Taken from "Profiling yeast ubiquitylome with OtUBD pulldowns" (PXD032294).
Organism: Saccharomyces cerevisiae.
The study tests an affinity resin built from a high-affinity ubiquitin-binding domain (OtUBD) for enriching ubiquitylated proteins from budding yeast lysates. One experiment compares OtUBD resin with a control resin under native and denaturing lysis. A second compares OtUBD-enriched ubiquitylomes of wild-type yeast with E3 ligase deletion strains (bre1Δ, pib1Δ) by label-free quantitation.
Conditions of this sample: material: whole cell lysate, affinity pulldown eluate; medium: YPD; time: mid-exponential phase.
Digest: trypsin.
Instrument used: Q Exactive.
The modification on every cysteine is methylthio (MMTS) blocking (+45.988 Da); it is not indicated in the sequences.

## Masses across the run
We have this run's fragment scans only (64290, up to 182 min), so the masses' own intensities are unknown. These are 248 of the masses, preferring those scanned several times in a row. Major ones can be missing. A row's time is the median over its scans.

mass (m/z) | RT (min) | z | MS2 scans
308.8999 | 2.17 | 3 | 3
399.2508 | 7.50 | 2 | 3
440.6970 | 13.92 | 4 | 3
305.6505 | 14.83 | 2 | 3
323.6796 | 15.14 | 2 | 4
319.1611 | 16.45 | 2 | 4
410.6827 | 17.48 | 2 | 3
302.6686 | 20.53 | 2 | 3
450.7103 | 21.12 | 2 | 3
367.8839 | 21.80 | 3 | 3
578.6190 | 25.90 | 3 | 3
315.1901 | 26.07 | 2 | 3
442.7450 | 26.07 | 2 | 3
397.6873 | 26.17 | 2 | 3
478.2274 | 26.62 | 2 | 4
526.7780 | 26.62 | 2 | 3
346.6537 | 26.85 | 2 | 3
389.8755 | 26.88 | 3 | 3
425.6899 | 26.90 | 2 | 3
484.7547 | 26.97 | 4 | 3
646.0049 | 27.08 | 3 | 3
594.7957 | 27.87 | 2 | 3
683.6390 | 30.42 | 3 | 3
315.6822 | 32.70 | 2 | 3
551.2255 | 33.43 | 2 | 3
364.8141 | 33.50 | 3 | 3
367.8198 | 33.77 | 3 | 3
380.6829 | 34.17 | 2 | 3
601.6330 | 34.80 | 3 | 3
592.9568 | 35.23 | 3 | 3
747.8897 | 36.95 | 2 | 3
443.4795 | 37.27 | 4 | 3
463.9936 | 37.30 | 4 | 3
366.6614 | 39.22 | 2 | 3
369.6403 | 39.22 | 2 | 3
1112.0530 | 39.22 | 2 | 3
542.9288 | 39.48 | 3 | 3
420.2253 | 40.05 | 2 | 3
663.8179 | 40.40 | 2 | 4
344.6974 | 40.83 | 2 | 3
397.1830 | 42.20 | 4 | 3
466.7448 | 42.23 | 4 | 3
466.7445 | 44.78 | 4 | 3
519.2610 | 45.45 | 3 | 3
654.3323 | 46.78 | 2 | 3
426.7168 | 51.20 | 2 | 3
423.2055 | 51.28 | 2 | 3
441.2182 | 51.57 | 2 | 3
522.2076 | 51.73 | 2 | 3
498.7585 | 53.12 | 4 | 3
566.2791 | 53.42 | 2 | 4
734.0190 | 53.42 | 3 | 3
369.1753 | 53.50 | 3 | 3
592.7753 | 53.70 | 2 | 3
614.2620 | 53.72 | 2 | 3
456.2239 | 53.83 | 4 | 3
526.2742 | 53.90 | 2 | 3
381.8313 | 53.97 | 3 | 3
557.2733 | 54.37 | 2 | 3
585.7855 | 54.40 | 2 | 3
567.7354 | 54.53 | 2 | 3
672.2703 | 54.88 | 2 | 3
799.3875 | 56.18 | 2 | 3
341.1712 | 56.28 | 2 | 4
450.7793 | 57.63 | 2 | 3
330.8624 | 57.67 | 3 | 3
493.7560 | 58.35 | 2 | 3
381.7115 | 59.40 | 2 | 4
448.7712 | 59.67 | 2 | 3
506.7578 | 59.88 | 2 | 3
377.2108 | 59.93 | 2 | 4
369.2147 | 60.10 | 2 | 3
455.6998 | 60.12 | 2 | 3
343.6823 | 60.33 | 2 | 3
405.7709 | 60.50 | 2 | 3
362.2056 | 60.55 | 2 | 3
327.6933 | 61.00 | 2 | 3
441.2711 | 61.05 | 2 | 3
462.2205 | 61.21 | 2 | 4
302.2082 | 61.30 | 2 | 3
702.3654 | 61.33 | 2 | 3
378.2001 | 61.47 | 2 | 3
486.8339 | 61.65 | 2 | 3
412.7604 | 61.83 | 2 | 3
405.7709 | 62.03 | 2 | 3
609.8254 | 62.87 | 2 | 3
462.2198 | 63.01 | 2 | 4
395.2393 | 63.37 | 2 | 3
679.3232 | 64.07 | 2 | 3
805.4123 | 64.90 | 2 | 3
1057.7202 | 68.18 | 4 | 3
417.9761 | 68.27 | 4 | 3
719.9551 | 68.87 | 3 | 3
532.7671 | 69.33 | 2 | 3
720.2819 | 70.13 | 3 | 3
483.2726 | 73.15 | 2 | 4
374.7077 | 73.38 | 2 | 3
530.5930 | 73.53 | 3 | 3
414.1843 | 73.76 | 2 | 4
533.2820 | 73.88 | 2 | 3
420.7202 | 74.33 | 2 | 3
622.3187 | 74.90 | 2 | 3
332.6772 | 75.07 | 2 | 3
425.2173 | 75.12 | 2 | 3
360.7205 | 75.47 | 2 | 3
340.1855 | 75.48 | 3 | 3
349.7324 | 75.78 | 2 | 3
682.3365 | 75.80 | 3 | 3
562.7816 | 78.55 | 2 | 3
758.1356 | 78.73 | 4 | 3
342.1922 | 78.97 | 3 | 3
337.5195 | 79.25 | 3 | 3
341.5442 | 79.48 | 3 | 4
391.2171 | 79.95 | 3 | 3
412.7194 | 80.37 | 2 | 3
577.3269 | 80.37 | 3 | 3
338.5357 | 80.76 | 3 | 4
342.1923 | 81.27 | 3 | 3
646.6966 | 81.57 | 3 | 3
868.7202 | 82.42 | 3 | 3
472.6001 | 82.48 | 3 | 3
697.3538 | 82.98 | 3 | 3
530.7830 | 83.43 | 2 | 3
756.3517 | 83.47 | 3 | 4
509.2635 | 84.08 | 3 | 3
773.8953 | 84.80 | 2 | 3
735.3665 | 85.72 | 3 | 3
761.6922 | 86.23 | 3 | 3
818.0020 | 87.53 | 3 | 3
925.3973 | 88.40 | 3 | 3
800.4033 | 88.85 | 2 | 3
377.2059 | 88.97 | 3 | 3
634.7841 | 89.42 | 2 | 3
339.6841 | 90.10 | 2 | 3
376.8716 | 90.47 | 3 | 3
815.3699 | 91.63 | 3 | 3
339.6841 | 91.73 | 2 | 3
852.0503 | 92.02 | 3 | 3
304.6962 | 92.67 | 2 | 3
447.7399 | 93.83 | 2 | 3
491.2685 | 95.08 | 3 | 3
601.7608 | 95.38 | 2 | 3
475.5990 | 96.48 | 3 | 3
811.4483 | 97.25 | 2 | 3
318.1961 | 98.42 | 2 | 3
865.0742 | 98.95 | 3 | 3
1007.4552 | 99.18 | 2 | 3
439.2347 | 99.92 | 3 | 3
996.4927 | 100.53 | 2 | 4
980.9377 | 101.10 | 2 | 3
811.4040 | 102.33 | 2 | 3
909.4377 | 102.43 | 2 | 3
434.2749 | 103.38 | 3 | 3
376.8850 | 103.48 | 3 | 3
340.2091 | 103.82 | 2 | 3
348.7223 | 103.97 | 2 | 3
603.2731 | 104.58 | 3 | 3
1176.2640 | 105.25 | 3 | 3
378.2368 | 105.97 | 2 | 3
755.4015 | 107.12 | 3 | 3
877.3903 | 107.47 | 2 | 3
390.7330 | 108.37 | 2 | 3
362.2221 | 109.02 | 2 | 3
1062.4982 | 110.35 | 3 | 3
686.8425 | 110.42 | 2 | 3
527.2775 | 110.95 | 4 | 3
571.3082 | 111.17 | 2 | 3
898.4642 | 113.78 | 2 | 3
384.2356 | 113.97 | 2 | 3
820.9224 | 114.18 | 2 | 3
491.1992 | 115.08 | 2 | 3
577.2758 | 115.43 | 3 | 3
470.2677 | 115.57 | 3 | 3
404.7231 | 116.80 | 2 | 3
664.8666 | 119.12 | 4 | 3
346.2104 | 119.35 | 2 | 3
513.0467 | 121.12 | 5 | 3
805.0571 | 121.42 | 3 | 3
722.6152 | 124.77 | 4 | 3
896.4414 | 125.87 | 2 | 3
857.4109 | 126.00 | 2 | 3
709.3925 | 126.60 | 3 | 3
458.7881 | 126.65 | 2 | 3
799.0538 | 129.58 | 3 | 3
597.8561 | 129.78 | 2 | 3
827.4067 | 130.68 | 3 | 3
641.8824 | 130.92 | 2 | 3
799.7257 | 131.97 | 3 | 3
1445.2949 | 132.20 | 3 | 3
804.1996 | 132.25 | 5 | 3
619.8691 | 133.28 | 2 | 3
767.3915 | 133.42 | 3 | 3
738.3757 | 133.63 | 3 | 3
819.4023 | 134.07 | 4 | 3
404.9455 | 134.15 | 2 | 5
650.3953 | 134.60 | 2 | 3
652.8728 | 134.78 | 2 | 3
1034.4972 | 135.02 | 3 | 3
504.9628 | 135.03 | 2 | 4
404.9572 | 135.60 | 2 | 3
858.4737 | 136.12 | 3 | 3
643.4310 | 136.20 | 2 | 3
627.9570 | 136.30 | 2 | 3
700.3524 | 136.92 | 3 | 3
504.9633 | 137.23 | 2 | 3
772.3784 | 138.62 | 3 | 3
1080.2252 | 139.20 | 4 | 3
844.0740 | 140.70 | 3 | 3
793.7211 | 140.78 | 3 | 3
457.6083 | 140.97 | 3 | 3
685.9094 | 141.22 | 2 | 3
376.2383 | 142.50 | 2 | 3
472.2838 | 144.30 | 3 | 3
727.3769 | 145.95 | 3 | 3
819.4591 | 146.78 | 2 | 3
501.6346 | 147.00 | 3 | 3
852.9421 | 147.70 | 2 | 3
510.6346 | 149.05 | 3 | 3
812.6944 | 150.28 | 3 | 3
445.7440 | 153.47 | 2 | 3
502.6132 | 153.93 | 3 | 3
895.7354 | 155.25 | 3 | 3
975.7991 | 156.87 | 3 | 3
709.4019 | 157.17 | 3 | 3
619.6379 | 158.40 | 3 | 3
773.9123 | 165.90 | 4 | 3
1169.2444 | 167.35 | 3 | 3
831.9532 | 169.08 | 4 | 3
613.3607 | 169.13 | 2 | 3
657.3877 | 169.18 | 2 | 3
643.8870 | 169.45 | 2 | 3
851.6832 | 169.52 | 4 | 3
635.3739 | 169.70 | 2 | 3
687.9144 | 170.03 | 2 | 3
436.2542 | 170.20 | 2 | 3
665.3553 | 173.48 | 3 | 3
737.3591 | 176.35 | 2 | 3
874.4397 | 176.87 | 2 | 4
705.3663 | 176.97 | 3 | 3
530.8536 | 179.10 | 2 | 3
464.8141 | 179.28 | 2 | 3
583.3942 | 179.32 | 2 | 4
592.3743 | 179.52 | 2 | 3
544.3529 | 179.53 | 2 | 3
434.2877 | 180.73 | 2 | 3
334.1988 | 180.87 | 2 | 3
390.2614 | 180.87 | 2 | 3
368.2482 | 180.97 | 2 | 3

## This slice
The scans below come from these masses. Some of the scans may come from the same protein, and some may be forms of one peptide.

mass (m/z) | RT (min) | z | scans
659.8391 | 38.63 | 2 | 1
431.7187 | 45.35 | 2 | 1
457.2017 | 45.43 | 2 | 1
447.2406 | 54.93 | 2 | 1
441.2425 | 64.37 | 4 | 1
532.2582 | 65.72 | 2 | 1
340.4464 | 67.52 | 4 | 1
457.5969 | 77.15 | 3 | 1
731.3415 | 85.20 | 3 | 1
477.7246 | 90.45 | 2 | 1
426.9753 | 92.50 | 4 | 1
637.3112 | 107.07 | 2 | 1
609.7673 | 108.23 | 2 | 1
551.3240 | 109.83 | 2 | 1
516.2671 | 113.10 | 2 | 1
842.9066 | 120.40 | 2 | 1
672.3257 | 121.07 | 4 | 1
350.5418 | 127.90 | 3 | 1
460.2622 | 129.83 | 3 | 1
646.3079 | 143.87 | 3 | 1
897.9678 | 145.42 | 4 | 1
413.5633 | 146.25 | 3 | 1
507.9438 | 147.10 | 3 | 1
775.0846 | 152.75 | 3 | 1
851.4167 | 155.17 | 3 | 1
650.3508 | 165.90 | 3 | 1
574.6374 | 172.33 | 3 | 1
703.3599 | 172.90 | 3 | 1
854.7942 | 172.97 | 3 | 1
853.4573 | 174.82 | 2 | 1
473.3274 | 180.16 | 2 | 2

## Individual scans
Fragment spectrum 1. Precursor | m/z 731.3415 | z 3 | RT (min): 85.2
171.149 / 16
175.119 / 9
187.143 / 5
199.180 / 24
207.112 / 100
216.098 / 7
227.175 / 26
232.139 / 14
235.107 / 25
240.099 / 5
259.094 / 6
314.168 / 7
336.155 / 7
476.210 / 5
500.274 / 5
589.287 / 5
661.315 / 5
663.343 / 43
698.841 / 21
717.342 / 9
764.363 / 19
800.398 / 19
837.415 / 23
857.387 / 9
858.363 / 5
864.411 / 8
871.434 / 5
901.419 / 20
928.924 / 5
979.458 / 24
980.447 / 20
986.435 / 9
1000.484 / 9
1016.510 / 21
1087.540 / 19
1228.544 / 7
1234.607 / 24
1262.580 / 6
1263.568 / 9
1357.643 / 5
Assigned peaks:
857.387: y_7
986.435: y_8
1228.544: y_10
864.411: y_14 2+
928.924: y_15 2+
979.458: y_16 2+
235.107: b_2
336.155: b_3
216.098: y_2-H2O
207.112: a_2
500.274: internal EEIK
Plausible peptides:
- SFTEEEIKELENSRHEQS, 0.90

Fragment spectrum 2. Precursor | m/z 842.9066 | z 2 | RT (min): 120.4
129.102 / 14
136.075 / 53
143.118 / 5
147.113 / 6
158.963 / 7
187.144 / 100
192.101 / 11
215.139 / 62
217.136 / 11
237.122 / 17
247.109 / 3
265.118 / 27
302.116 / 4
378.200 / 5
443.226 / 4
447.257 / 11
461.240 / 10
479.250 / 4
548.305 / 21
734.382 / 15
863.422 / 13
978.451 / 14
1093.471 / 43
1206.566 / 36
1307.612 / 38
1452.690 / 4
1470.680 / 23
Assigned peaks:
147.113: y_1
447.257: y_4
548.305: y_5
734.382: y_6
863.422: y_7
978.451: y_8
1093.471: y_9
1206.566: y_10
1307.612: y_11
1470.680: y_12
215.139: b_2
378.200: b_3
479.250: b_4
129.102: y_1-H2O
461.240: b_4-H2O
187.144: a_2
237.122: internal YT-CO
247.109: internal YT-H2O
265.118: internal YT
136.075: immonium Y
Plausible peptides:
- TLYTLDDEWTNSVK, 0.99

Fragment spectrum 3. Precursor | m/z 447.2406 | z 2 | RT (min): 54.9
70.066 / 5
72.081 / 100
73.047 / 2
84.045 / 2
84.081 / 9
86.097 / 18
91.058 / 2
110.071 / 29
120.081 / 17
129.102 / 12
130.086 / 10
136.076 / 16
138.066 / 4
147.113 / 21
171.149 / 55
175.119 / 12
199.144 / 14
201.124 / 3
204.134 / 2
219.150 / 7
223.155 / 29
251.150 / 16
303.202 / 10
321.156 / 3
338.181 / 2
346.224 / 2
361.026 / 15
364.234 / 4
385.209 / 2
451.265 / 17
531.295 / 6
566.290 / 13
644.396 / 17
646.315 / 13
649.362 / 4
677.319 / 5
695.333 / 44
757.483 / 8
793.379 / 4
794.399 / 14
Assigned peaks:
175.119: y_1
338.181: y_2
451.265: y_3
566.290: y_4
695.333: y_5
794.399: y_6
199.144: b_2
321.156: y_2-NH3
677.319: y_5-H2O
171.149: a_2
72.081: immonium V
84.045: immonium E-H2O
86.097: immonium L/I
136.076: immonium Y
Plausible peptides:
- VVEDLYR, 0.99
Apparently also in the isolation window: HIIIDGVK (2+), giving y_1 147.113, b_2 251.150, y_3 303.202, b_3 364.234, y_6 644.396, b_6 649.362, y_7 757.483

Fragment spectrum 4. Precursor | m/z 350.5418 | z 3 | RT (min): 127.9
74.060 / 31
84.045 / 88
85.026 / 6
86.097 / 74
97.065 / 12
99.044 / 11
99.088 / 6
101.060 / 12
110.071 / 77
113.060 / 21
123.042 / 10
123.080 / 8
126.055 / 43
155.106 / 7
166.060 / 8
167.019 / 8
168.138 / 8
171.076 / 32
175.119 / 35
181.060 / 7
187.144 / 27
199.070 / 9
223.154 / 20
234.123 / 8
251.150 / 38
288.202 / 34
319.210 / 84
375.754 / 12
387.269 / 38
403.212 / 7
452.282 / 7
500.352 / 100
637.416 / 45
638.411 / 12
Assigned peaks: no ion series assigned
Plausible peptides: unidentified

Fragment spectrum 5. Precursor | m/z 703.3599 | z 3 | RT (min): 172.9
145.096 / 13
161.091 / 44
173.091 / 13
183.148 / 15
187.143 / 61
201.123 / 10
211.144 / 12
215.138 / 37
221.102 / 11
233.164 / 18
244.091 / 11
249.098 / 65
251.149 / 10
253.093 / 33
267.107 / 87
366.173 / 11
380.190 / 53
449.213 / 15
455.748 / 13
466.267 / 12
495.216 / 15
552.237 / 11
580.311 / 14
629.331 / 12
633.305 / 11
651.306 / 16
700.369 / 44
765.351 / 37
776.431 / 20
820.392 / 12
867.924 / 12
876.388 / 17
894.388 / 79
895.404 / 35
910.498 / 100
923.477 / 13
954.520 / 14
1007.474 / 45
Assigned peaks:
161.091: y_2
954.520: y_9
267.107: b_2
380.190: b_3
495.216: b_4
552.237: b_5
651.306: b_6
765.351: b_7
894.388: b_8
1007.474: b_9
249.098: b_2-H2O
145.096: internal TA-CO
173.091: internal TA
187.143: internal TI-CO
215.138: internal TI
244.091: internal NE
251.149: internal HI
253.093: internal HD
366.173: internal HIN[Deamidated]
Plausible peptides:
- EHIN[Deamidated]GVNELFTILHDLTAA, 0.98

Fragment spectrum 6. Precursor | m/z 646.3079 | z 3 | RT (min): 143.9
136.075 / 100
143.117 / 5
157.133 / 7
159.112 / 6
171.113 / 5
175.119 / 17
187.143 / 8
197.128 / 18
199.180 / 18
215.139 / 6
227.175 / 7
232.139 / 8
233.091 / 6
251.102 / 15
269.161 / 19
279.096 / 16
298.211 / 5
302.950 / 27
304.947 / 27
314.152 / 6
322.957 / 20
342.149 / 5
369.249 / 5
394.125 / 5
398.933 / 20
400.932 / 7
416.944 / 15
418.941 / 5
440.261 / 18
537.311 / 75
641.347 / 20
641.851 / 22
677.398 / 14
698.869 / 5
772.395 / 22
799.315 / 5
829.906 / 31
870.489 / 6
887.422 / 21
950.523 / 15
Assigned peaks:
175.119: y_1
677.398: y_5
641.347: y_10 2+
698.869: y_11 2+
772.395: y_12 2+
829.906: y_13 2+
887.422: y_14 2+
279.096: b_2
394.125: b_3
251.102: a_2
143.117: internal GI-CO
171.113: internal GI
199.180: internal II-CO
227.175: internal II
136.075: immonium Y
641.851: y_10 2+ isotope
Plausible peptides:
- YDDFDGIRYDEIIFR, 0.99

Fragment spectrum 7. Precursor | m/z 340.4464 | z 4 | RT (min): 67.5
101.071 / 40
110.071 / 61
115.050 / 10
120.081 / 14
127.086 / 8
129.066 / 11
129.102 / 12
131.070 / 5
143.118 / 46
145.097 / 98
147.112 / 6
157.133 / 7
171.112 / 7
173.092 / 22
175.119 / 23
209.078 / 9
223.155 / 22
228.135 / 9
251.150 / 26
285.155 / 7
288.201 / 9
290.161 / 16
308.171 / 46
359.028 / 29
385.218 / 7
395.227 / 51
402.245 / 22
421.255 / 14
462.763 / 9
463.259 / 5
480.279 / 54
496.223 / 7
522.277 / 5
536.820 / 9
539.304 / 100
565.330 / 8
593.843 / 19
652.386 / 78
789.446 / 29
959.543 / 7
Assigned peaks:
175.119: y_1
288.201: y_2
402.245: y_3
539.304: y_4
652.386: y_5
789.446: y_6
395.227: y_6 2+
959.543: y_8
480.279: y_8 2+
536.820: y_9 2+
565.330: y_10 2+
593.843: y_11 2+
173.092: b_2
385.218: y_3-NH3
522.277: y_4-NH3
145.097: a_2
101.071: internal AG-CO
115.050: internal GG
129.066: internal AG
143.118: internal GI-CO
171.112: internal GI
223.155: internal LH-CO
228.135: internal NI
251.150: internal LH
285.155: internal GGIG
308.171: internal GLH
421.255: internal IGLH
110.071: immonium H
Plausible peptides:
- TAGGIGLHIHNIR, 0.99

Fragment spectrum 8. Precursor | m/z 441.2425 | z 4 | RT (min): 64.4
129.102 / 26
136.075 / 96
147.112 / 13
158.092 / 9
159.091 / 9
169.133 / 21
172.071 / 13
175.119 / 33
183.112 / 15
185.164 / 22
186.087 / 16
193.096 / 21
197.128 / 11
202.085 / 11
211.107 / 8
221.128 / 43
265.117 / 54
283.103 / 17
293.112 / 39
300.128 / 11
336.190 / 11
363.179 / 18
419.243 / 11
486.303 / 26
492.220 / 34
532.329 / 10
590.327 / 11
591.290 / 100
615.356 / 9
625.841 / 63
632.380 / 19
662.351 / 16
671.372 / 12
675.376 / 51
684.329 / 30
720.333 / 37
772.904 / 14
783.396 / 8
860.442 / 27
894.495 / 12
Assigned peaks:
175.119: y_1
419.243: y_3
532.329: y_4
894.495: y_7
590.327: y_9 2+
625.841: y_10 2+
675.376: y_11 2+
158.092: y_1-NH3
211.107: b_2-NH3
300.128: internal NGQ
363.179: internal PQH
Plausible peptides:
- INGQVAERPQHLIMR, 0.99

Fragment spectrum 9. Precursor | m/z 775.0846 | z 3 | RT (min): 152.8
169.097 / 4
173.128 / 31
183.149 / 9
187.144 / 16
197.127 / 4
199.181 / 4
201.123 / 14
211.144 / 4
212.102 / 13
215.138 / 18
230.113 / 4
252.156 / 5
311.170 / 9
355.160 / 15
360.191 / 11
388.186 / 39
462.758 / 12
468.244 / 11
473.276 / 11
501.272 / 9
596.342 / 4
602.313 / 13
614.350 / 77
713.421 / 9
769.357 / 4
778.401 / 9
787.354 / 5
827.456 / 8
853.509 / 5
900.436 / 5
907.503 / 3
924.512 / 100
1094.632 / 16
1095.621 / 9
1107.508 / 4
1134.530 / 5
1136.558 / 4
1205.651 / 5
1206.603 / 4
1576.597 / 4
Assigned peaks:
614.350: y_5
713.421: y_6
827.456: y_7
924.512: y_8
462.758: y_8 2+
1094.632: y_10
388.186: b_3
501.272: b_4
602.313: b_5
596.342: y_5-H2O
907.503: y_8-NH3
1205.651: y_11-NH3
360.191: a_3
473.276: a_4
173.128: internal SI-CO
183.149: internal LP-CO
187.144: internal IT-CO
197.127: internal VP
201.123: internal SI
211.144: internal LP
212.102: internal PN
215.138: internal IT
230.113: internal TQ
311.170: internal PNV
355.160: internal PQE
468.244: internal PQEL
Plausible peptides:
- [Gln->pyro-Glu]-QYLITQNGSIQGLPNVPQELK, 0.90

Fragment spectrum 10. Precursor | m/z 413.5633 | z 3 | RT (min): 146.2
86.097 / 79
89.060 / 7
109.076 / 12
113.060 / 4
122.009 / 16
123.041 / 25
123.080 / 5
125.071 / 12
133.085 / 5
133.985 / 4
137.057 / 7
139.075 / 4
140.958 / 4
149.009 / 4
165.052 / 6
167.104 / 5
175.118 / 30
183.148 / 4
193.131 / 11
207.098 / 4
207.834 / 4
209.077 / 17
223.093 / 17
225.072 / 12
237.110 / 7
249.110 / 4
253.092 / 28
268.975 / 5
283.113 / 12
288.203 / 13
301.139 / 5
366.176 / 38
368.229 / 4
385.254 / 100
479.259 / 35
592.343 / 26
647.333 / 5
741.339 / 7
Assigned peaks:
175.118: y_1
288.203: y_2
385.254: y_3
193.131: y_3 2+
647.333: y_5
253.092: b_2
366.176: b_3
479.259: b_4
592.343: b_5
741.339: b_6
368.229: y_3-NH3
86.097: immonium L/I
Plausible peptides:
- DHILLCIPLR, 0.99

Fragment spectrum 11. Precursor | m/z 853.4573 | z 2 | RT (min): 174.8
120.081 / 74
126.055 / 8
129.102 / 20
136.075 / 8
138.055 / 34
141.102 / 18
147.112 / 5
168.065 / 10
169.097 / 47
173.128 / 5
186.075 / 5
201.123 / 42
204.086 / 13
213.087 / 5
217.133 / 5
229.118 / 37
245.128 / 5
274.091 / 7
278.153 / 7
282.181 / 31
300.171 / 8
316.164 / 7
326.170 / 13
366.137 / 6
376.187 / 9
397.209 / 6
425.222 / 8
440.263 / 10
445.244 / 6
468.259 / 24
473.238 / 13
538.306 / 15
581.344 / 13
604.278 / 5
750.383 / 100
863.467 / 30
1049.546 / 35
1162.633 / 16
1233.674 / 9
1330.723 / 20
Assigned peaks:
147.112: y_1
278.153: y_2
425.222: y_3
538.306: y_4
750.383: y_6
863.467: y_7
1049.546: y_8
1162.633: y_9
1233.674: y_10
1330.723: y_11
229.118: b_2
376.187: b_3
473.238: b_4
129.102: y_1-H2O
201.123: a_2
445.244: a_4
141.102: internal PA-CO
169.097: internal PA
213.087: internal PD
217.133: internal FP-CO
245.128: internal FP
282.181: internal PAL
300.171: internal LW
316.164: internal FPA
326.170: internal IPD
468.259: internal PALW
581.344: internal PALWI
604.278: internal PDLFM
120.081: immonium F
Plausible peptides:
- DLFPALWIPDLFMK, 0.99

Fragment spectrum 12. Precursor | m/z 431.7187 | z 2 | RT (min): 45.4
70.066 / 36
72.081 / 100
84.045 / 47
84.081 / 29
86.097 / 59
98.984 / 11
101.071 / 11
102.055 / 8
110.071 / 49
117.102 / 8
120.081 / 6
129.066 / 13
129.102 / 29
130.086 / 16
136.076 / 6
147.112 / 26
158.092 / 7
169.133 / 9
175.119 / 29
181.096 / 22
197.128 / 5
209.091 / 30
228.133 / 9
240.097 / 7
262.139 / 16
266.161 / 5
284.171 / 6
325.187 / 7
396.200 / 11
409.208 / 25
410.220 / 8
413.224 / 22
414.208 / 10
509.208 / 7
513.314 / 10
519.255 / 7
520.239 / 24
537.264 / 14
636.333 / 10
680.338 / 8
Assigned peaks:
147.112: y_1
262.139: y_2
409.208: y_3
537.264: y_4
636.333: y_5
129.102: y_1-H2O
130.086: y_1-NH3
519.255: y_4-H2O
520.239: y_4-NH3
209.091: b_2-H2O
102.055: a_1
169.133: internal PV-CO
197.128: internal PV
228.133: internal VQ
325.187: internal PVQ
70.066: immonium P
72.081: immonium V
84.045: immonium E-H2O
84.081: immonium K-NH3
101.071: immonium Q
120.081: immonium F
Plausible peptides:
- EPVQFDK, 0.99

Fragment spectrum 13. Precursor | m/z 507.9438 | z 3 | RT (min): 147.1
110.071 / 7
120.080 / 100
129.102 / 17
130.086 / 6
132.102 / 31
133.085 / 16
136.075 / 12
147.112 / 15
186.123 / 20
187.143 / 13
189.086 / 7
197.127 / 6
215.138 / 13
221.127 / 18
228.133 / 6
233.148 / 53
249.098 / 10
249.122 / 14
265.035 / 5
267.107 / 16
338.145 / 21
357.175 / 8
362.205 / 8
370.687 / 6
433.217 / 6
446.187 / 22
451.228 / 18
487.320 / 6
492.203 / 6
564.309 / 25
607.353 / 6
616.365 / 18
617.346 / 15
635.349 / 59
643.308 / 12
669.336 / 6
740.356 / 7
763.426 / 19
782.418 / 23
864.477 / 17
Assigned peaks:
147.112: y_1
187.143: y_3 2+
487.320: y_4
616.365: y_5
763.426: y_6
864.477: y_7
189.086: b_2
446.187: b_4
129.102: y_1-H2O
130.086: y_1-NH3
357.175: internal QEV
362.205: internal ITF
492.203: internal TFEN
120.080: immonium F
Plausible peptides:
- STQEVITFENLLK, 0.99

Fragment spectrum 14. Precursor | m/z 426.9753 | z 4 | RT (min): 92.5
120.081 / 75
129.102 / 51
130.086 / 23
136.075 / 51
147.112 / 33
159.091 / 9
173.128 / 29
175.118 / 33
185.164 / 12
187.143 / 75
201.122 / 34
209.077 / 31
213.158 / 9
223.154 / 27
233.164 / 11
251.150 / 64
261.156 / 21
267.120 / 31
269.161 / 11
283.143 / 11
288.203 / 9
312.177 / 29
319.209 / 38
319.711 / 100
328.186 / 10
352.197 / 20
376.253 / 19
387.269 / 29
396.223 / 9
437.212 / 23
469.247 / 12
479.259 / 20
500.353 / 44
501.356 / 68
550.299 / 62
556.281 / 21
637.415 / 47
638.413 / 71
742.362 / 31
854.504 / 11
Assigned peaks:
147.112: y_1
261.156: y_2
469.247: y_4
556.281: y_5
742.362: y_6
251.150: b_2
479.259: b_4
550.299: b_5
129.102: y_1-H2O
130.086: y_1-NH3
223.154: a_2
437.212: internal HIDA
159.091: immonium W
Plausible peptides:
- LHIDAVNTVWSHANK, 0.99

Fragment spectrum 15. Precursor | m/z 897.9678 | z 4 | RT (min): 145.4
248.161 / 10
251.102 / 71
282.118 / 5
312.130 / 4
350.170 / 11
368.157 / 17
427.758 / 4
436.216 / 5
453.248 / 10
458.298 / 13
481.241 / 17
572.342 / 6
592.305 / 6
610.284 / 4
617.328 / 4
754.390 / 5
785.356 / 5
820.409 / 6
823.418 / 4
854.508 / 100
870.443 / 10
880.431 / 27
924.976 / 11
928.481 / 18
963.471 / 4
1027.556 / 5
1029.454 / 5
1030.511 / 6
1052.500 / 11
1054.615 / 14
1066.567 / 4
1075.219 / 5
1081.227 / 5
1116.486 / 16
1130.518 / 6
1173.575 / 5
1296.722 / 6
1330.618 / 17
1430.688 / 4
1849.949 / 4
Assigned peaks:
248.161: y_2
458.298: y_4
572.342: y_5
854.508: y_8
427.758: y_8 2+
1054.615: y_10
1296.722: y_12
1027.556: y_19 2+
251.102: b_2
350.170: b_3
Plausible peptides:
- SYVNTEDEIIDQKVEELSSLNQSIPGKNPITK, 0.90

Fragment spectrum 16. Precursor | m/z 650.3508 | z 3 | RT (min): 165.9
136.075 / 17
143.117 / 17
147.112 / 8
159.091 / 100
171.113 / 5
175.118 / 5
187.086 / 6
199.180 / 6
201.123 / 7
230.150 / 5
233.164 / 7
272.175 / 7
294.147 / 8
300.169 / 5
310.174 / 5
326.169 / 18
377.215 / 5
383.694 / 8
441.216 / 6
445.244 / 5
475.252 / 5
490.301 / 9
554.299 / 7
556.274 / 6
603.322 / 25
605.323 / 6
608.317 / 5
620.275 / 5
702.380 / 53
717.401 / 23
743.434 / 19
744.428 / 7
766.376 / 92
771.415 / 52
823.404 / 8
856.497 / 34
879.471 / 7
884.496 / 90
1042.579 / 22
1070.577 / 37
Assigned peaks:
147.112: y_1
294.147: y_2
441.216: y_3
554.299: y_4
766.376: y_6
383.694: y_6 2+
879.471: y_7
603.322: b_5
771.415: b_7
884.496: b_8
1070.577: b_9
230.150: y_2-CH4SO
377.215: y_3-CH4SO
490.301: y_4-CH4SO
605.323: y_5-CH4SO
702.380: y_6-CH4SO
856.497: a_8
1042.579: a_9
272.175: internal LW-CO
300.169: internal LW
326.169: internal IPD
620.275: internal PDLFM[Oxidation]
159.091: immonium W
Plausible peptides:
- ARDLFPALWIPDLFM[Oxidation]K, 0.99

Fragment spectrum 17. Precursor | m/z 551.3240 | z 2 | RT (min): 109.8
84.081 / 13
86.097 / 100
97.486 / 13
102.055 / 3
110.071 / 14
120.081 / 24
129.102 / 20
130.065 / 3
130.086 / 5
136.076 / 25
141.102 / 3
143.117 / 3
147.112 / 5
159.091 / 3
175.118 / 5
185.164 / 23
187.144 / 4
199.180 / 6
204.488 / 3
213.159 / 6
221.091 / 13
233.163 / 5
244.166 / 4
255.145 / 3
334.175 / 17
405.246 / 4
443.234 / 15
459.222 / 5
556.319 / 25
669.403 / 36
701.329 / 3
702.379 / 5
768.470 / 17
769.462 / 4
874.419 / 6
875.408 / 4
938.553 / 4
Assigned peaks:
175.118: y_1
443.234: y_4
556.319: y_5
669.403: y_6
768.470: y_7
221.091: b_2
334.175: b_3
255.145: y_2-NH3
185.164: internal LV-CO
213.159: internal LV
86.097: immonium L/I
136.076: immonium Y
Plausible peptides:
- YGLVILGNPR, 0.99

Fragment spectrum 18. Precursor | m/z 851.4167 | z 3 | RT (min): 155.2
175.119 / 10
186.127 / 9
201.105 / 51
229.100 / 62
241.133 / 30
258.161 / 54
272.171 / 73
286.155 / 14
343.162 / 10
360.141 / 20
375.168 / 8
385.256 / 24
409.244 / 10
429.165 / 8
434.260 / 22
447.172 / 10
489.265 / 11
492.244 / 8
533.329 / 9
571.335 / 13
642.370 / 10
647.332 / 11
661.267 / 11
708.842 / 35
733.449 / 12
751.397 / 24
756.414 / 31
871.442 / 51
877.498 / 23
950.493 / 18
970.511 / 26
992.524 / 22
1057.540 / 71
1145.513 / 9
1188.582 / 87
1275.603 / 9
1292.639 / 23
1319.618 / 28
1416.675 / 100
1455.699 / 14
Assigned peaks:
434.260: y_4
533.329: y_5
733.449: y_7
877.498: y_9
992.524: y_10
1292.639: y_13
1455.699: y_14
492.244: b_5
258.161: y_5-H2O 2+
1275.603: y_13-NH3
375.168: b_4-H2O
Plausible peptides:
- FSSAVITDYIYGNEDGSSLVSSLK, 0.90

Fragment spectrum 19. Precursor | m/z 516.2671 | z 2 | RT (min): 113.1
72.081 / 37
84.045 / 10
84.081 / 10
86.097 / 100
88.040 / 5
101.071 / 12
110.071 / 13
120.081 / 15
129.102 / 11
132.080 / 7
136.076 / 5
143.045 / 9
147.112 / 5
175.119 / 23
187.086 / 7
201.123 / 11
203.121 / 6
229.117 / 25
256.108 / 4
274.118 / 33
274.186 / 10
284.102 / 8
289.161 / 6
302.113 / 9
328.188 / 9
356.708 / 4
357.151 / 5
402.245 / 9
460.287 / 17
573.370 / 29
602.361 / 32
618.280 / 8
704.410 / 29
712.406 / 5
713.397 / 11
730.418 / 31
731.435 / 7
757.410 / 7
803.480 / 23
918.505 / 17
Assigned peaks:
175.119: y_1
289.161: y_2
402.245: y_3
602.361: y_5
730.418: y_6
302.113: b_2
712.406: y_6-H2O
713.397: y_6-NH3
356.708: y_6-H2O 2+
284.102: b_2-H2O
88.040: a_1
274.118: a_2
201.123: internal SL
84.045: immonium Q-NH3
86.097: immonium L/I
101.071: immonium Q
Plausible peptides:
- DWQSLLNR, 0.99

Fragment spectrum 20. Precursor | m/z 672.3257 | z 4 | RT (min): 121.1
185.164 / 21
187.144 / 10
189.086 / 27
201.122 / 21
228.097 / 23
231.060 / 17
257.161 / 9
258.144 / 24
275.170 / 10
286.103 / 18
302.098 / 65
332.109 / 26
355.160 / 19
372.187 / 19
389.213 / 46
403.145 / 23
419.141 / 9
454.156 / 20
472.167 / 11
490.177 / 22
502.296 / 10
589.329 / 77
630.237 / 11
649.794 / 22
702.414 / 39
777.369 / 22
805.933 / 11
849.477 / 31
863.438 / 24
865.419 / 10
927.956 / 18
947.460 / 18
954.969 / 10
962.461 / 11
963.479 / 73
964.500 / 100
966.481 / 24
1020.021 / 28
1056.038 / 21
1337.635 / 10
Assigned peaks:
275.170: y_2
389.213: y_3
502.296: y_4
589.329: y_5
702.414: y_6
849.477: y_7
964.500: y_8
805.933: y_13 2+
863.438: y_14 2+
927.956: y_15 2+
963.479: y_16 2+
1020.021: y_17 2+
257.161: y_2-H2O
258.144: y_2-NH3
372.187: y_3-NH3
954.969: y_16-NH3 2+
228.097: b_3-H2O
630.237: b_7-H2O
189.086: internal TS
201.122: internal LS
231.060: internal DD
302.098: internal DDA
332.109: internal TDD
403.145: internal TDDA
419.141: internal STDD
Plausible peptides:
- GTSTDDAIAEDKENFKDFLSINQK, 0.99

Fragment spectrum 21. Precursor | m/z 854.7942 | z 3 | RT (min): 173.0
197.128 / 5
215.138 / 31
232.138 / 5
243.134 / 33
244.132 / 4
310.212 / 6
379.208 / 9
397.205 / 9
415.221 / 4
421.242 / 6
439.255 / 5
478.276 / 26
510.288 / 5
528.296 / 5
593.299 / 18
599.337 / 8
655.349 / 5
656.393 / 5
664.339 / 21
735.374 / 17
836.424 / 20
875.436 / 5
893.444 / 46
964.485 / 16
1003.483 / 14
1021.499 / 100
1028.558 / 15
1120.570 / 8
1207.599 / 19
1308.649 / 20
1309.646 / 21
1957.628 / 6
Assigned peaks:
232.138: y_2
379.208: y_3
478.276: y_4
593.299: y_5
664.339: y_6
735.374: y_7
836.424: y_8
893.444: y_9
964.485: y_10
1021.499: y_11
1120.570: y_12
1207.599: y_13
1308.649: y_14
243.134: b_2
528.296: b_5
599.337: b_6
1028.558: b_11
875.436: y_9-H2O
1003.483: y_11-H2O
439.255: b_4-H2O
510.288: b_5-H2O
215.138: a_2
1309.646: y_14 isotope
Plausible peptides:
- ELITAATSLGALITSVGAGTAADVFGR, 0.99

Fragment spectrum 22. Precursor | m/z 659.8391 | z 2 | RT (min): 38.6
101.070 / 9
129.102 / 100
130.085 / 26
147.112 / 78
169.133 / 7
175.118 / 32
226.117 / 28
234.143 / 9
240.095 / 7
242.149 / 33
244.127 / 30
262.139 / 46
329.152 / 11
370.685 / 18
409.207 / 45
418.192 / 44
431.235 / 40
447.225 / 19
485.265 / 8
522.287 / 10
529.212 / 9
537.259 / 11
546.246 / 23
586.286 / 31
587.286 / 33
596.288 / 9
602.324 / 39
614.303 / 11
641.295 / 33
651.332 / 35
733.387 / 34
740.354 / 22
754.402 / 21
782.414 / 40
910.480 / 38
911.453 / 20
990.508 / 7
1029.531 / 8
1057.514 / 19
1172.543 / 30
Compared with scan 12, this peptide measures about 456.24 Da heavier. Shared peaks include scan 12's y_1, y_2, y_3 and y_4.
Assigned peaks:
147.112: y_1
262.139: y_2
409.207: y_3
537.259: y_4
733.387: y_6
990.508: y_8
602.324: y_10 2+
329.152: b_3
586.286: b_5
782.414: b_7
910.480: b_8
129.102: y_1-H2O
130.085: y_1-NH3
244.127: y_2-H2O
447.225: b_8-NH3 2+
651.332: p-NH3 2+
101.070: immonium Q
Plausible peptides:
- DGRKEPVQFDK, 0.99

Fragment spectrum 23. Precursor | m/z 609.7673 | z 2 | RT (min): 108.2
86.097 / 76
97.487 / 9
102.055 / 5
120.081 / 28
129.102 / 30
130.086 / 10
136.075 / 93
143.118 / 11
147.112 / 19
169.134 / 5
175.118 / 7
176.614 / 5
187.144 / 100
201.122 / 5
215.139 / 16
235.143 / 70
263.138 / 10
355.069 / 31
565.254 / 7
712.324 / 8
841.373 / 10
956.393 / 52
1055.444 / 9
Assigned peaks:
175.118: y_1
565.254: y_4
712.324: y_5
841.373: y_6
956.393: y_7
263.138: b_2
235.143: a_2
86.097: immonium L/I
102.055: immonium E
120.081: immonium F
136.075: immonium Y
Plausible peptides:
- YVDEFCLQR, 0.99

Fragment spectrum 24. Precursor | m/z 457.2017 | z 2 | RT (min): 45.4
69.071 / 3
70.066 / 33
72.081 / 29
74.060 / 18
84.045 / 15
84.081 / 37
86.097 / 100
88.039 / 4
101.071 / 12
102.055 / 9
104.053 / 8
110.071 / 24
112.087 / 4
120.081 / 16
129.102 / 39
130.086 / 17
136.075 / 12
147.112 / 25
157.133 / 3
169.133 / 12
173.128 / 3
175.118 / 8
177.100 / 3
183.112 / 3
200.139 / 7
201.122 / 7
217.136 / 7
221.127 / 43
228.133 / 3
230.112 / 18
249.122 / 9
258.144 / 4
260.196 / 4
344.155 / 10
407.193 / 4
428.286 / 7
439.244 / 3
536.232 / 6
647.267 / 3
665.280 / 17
Assigned peaks:
147.112: y_1
407.193: y_3
536.232: y_4
665.280: y_5
249.122: b_2
129.102: y_1-H2O
130.086: y_1-NH3
258.144: y_2-H2O
647.267: y_5-H2O
74.060: a_1
221.127: a_2
84.045: immonium E-H2O
84.081: immonium K-NH3
102.055: immonium E
104.053: immonium M
120.081: immonium F
Plausible peptides:
- TFEEMEK, 0.99

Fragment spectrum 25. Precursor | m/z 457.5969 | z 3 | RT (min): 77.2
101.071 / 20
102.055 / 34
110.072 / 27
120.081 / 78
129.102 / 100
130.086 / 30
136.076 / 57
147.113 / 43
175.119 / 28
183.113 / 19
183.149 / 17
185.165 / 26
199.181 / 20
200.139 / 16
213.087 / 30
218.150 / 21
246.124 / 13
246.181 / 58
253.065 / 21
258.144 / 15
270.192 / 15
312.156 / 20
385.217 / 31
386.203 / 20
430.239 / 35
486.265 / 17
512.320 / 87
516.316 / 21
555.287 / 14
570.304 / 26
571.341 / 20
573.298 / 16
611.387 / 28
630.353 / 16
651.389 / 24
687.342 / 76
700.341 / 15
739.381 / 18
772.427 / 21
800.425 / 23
Assigned peaks:
147.113: y_1
516.316: y_4
630.353: y_5
270.192: b_2
512.320: b_4
611.387: b_5
129.102: y_1-H2O
130.086: y_1-NH3
258.144: y_2-NH3
386.203: y_3-NH3
101.071: immonium Q
102.055: immonium E
Plausible peptides:
- LRLEVENLQQK picked at isotope +1, 0.98
Apparently also in the isolation window: RVETSNILPDVK (3+), giving y_2 246.181, b_3 385.217, b_4 486.265, y_5 571.341, b_5 573.298, b_6 687.342, b_7 800.425

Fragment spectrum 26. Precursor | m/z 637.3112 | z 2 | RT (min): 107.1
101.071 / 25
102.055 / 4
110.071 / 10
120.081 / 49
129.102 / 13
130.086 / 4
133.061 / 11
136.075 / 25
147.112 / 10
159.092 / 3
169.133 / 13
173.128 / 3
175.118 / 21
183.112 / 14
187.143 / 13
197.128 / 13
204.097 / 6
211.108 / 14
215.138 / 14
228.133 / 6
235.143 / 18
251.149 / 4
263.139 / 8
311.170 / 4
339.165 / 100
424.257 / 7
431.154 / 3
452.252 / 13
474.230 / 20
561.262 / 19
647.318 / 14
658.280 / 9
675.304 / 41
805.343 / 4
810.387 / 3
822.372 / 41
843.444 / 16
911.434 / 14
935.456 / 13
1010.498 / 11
Assigned peaks:
175.118: y_1
474.230: y_4
561.262: y_5
675.304: y_6
822.372: y_7
935.456: y_8
211.108: b_2
339.165: b_3
452.252: b_4
658.280: y_6-NH3
805.343: y_7-NH3
183.112: a_2
311.170: a_3
424.257: a_4
228.133: internal VQ
101.071: immonium Q
120.081: immonium F
Plausible peptides:
- [Gln->pyro-Glu]-QVQLFNSPSDR, 0.99

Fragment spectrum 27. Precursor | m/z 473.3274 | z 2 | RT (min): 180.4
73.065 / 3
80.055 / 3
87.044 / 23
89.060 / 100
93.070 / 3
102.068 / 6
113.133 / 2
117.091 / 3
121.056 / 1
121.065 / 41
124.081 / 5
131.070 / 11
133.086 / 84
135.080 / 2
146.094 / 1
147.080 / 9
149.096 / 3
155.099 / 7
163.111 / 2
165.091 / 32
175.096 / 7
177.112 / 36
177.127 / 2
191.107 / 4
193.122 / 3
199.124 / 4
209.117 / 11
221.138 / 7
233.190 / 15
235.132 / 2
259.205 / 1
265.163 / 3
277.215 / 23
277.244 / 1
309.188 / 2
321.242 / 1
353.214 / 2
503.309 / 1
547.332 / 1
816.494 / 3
Assigned peaks: no ion series assigned
Plausible peptides: none found

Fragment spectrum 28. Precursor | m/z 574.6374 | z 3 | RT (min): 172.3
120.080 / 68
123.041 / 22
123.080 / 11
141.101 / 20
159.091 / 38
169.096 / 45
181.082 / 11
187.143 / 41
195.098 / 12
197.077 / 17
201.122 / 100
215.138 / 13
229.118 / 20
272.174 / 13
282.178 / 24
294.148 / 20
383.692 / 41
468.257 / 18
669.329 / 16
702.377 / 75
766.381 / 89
Compared with scan 11, this peptide measures about 15.99 Da heavier. The peaks in common include scan 11's b_2. Moved by the same mass: that scan's y_2 to 294.148, y_6 to 766.381.
Assigned peaks:
294.148: y_2
669.329: y_5
766.381: y_6
383.692: y_6 2+
229.118: b_2
201.122: a_2
141.101: internal PA-CO
169.096: internal PA
120.080: immonium F
159.091: immonium W
Plausible peptides:
- DLFPALWIPDLFM[Oxidation]K, 0.90

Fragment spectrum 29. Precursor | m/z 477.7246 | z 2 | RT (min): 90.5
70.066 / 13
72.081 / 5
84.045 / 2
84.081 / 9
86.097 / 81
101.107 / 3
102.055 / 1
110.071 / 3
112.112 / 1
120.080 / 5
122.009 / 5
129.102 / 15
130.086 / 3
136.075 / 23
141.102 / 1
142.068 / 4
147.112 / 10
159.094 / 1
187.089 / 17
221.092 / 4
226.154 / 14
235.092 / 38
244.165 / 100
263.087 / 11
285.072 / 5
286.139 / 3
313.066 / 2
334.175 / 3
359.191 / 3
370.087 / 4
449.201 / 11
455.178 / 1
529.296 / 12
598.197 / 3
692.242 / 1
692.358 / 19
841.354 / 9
Assigned peaks:
147.112: y_1
244.165: y_2
359.191: y_3
529.296: y_5
692.358: y_6
841.354: y_7
263.087: b_2
129.102: y_1-H2O
130.086: y_1-NH3
226.154: y_2-H2O
235.092: a_2
221.092: internal YG
285.072: internal CY-CO
286.139: internal GLD
313.066: internal CY
334.175: internal YGL
370.087: internal CYG
449.201: internal YGLD
70.066: immonium P
84.081: immonium K-NH3
86.097: immonium L/I
101.107: immonium K
136.075: immonium Y
Plausible peptides:
- LCYGLDPK, 0.99

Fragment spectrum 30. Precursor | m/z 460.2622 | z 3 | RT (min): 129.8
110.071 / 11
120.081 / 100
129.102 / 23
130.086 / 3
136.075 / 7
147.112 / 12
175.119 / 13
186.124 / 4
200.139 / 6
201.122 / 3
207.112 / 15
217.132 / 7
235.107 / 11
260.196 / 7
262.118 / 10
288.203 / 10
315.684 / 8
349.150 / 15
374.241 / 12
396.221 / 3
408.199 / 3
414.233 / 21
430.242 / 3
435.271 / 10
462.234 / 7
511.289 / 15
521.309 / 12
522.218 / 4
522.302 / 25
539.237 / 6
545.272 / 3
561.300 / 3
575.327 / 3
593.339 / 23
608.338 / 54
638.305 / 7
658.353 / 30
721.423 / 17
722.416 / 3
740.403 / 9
Assigned peaks:
147.112: y_1
260.196: y_2
374.241: y_3
521.309: y_4
608.338: y_5
721.423: y_6
186.124: b_2
414.233: b_4
511.289: b_5
658.353: b_6
129.102: y_1-H2O
130.086: y_1-NH3
396.221: b_4-H2O
201.122: internal IS
207.112: internal SF-CO
235.107: internal SF
262.118: internal FN
349.150: internal SFN
462.234: internal ISFN
120.081: immonium F
Plausible peptides:
- GKIDPFISFNLK, 0.99

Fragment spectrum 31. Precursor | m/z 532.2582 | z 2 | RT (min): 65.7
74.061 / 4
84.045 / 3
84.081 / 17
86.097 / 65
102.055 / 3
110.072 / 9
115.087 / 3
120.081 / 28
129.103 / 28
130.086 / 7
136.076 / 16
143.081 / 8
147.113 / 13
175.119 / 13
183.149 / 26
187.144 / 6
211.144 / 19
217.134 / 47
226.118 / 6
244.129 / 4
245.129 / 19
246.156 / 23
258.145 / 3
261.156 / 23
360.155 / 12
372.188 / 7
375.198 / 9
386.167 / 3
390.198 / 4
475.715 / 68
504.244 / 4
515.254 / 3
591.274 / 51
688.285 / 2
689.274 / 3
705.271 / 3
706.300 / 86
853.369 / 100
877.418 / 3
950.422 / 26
Assigned peaks:
175.119: y_1
246.156: y_2
375.198: y_3
504.244: y_4
591.274: y_5
706.300: y_6
853.369: y_7
950.422: y_8
475.715: y_8 2+
211.144: b_2
688.285: y_6-H2O
689.274: y_6-NH3
183.149: a_2
217.134: internal PF-CO
245.129: internal PF
360.155: internal PFD
705.271: internal PFDSEE
84.045: immonium E-H2O
86.097: immonium L/I
102.055: immonium E
120.081: immonium F
Plausible peptides:
- LPFDSEEAR, 0.99

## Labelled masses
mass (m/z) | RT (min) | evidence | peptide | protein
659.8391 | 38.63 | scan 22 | DGRKEPVQFDK | RNR1 (or a close relative)
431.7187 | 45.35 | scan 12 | EPVQFDK | RNR1 (or a close relative)
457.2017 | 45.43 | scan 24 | TFEEMEK | MNN1
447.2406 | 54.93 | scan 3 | VVEDLYR | RNR1
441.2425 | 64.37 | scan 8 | INGQVAERPQHLIMR | RNR1
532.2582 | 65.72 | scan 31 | LPFDSEEAR | RNR1
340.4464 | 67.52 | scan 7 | TAGGIGLHIHNIR | RNR1
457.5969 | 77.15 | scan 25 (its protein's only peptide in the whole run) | LRLEVENLQQK picked at isotope +1 | GPC1 (rests on one peptide)
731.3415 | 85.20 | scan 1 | SFTEEEIKELENSRHEQS | MNN1
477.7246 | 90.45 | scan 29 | LCYGLDPK | RNR1
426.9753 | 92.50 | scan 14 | LHIDAVNTVWSHANK | MNN1
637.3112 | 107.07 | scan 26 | [Gln->pyro-Glu]-QVQLFNSPSDR | GSY2
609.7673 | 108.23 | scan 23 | YVDEFCLQR | YOL098C
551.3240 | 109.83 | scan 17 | YGLVILGNPR | NAM7
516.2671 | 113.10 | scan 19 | DWQSLLNR | YOL098C
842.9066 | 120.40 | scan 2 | TLYTLDDEWTNSVK | MNN1
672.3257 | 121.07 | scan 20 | GTSTDDAIAEDKENFKDFLSINQK | EMP47
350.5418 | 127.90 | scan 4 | unassigned | -
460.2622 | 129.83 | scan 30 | GKIDPFISFNLK | PTM1
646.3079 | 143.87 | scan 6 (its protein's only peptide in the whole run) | YDDFDGIRYDEIIFR | ORC6 (rests on one peptide)
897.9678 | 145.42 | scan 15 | SYVNTEDEIIDQKVEELSSLNQSIPGKNPITK | ITR2
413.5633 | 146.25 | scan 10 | DHILLCIPLR | VAN1
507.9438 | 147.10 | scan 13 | STQEVITFENLLK | ALO1
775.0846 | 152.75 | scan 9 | [Gln->pyro-Glu]-QYLITQNGSIQGLPNVPQELK | RNR1 (or a close relative)
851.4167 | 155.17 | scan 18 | FSSAVITDYIYGNEDGSSLVSSLK | YOL098C
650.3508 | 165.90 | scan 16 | ARDLFPALWIPDLFM[Oxidation]K | RNR1 (or a close relative)
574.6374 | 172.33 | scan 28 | DLFPALWIPDLFM[Oxidation]K | RNR1 (or a close relative)
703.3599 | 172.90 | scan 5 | EHIN[Deamidated]GVNELFTILHDLTAA | TPS3
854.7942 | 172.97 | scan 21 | ELITAATSLGALITSVGAGTAADVFGR | ITR2
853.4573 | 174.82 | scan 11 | DLFPALWIPDLFMK | RNR1 (or a close relative)
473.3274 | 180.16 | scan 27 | unassigned | -

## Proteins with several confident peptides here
- Scans 1, 2, 14 and 24: 4 peptides of Alpha-1,3-mannosyltransferase MNN1 (MNN1, P39106). These scans cover residues 129-142, 654-660, 726-740 and 745-762 of its 762 residues.
- Scans 3, 7, 8, 9, 11, 12, 16, 22, 28, 29 and 31: 10 peptides of Ribonucleoside-diphosphate reductase large chain 1 (RNR1, P21524). These scans cover residues 7-17, 25-32, 97-103, 159-173, 244-256, 325-340, 521-529 and 661-681 of its 888 residues. 5 of the peptides could also come from a close relative.
- Scans 15 and 21: 2 peptides of Myo-inositol transporter 2 (ITR2, P30606). These scans cover residues 152-178 and 312-343 of its 609 residues.
- Scans 18, 19 and 23: 3 peptides of Uncharacterized protein YOL098C (YOL098C, Q12496). These scans cover residues 397-420, 435-442 and 947-955 of its 1037 residues.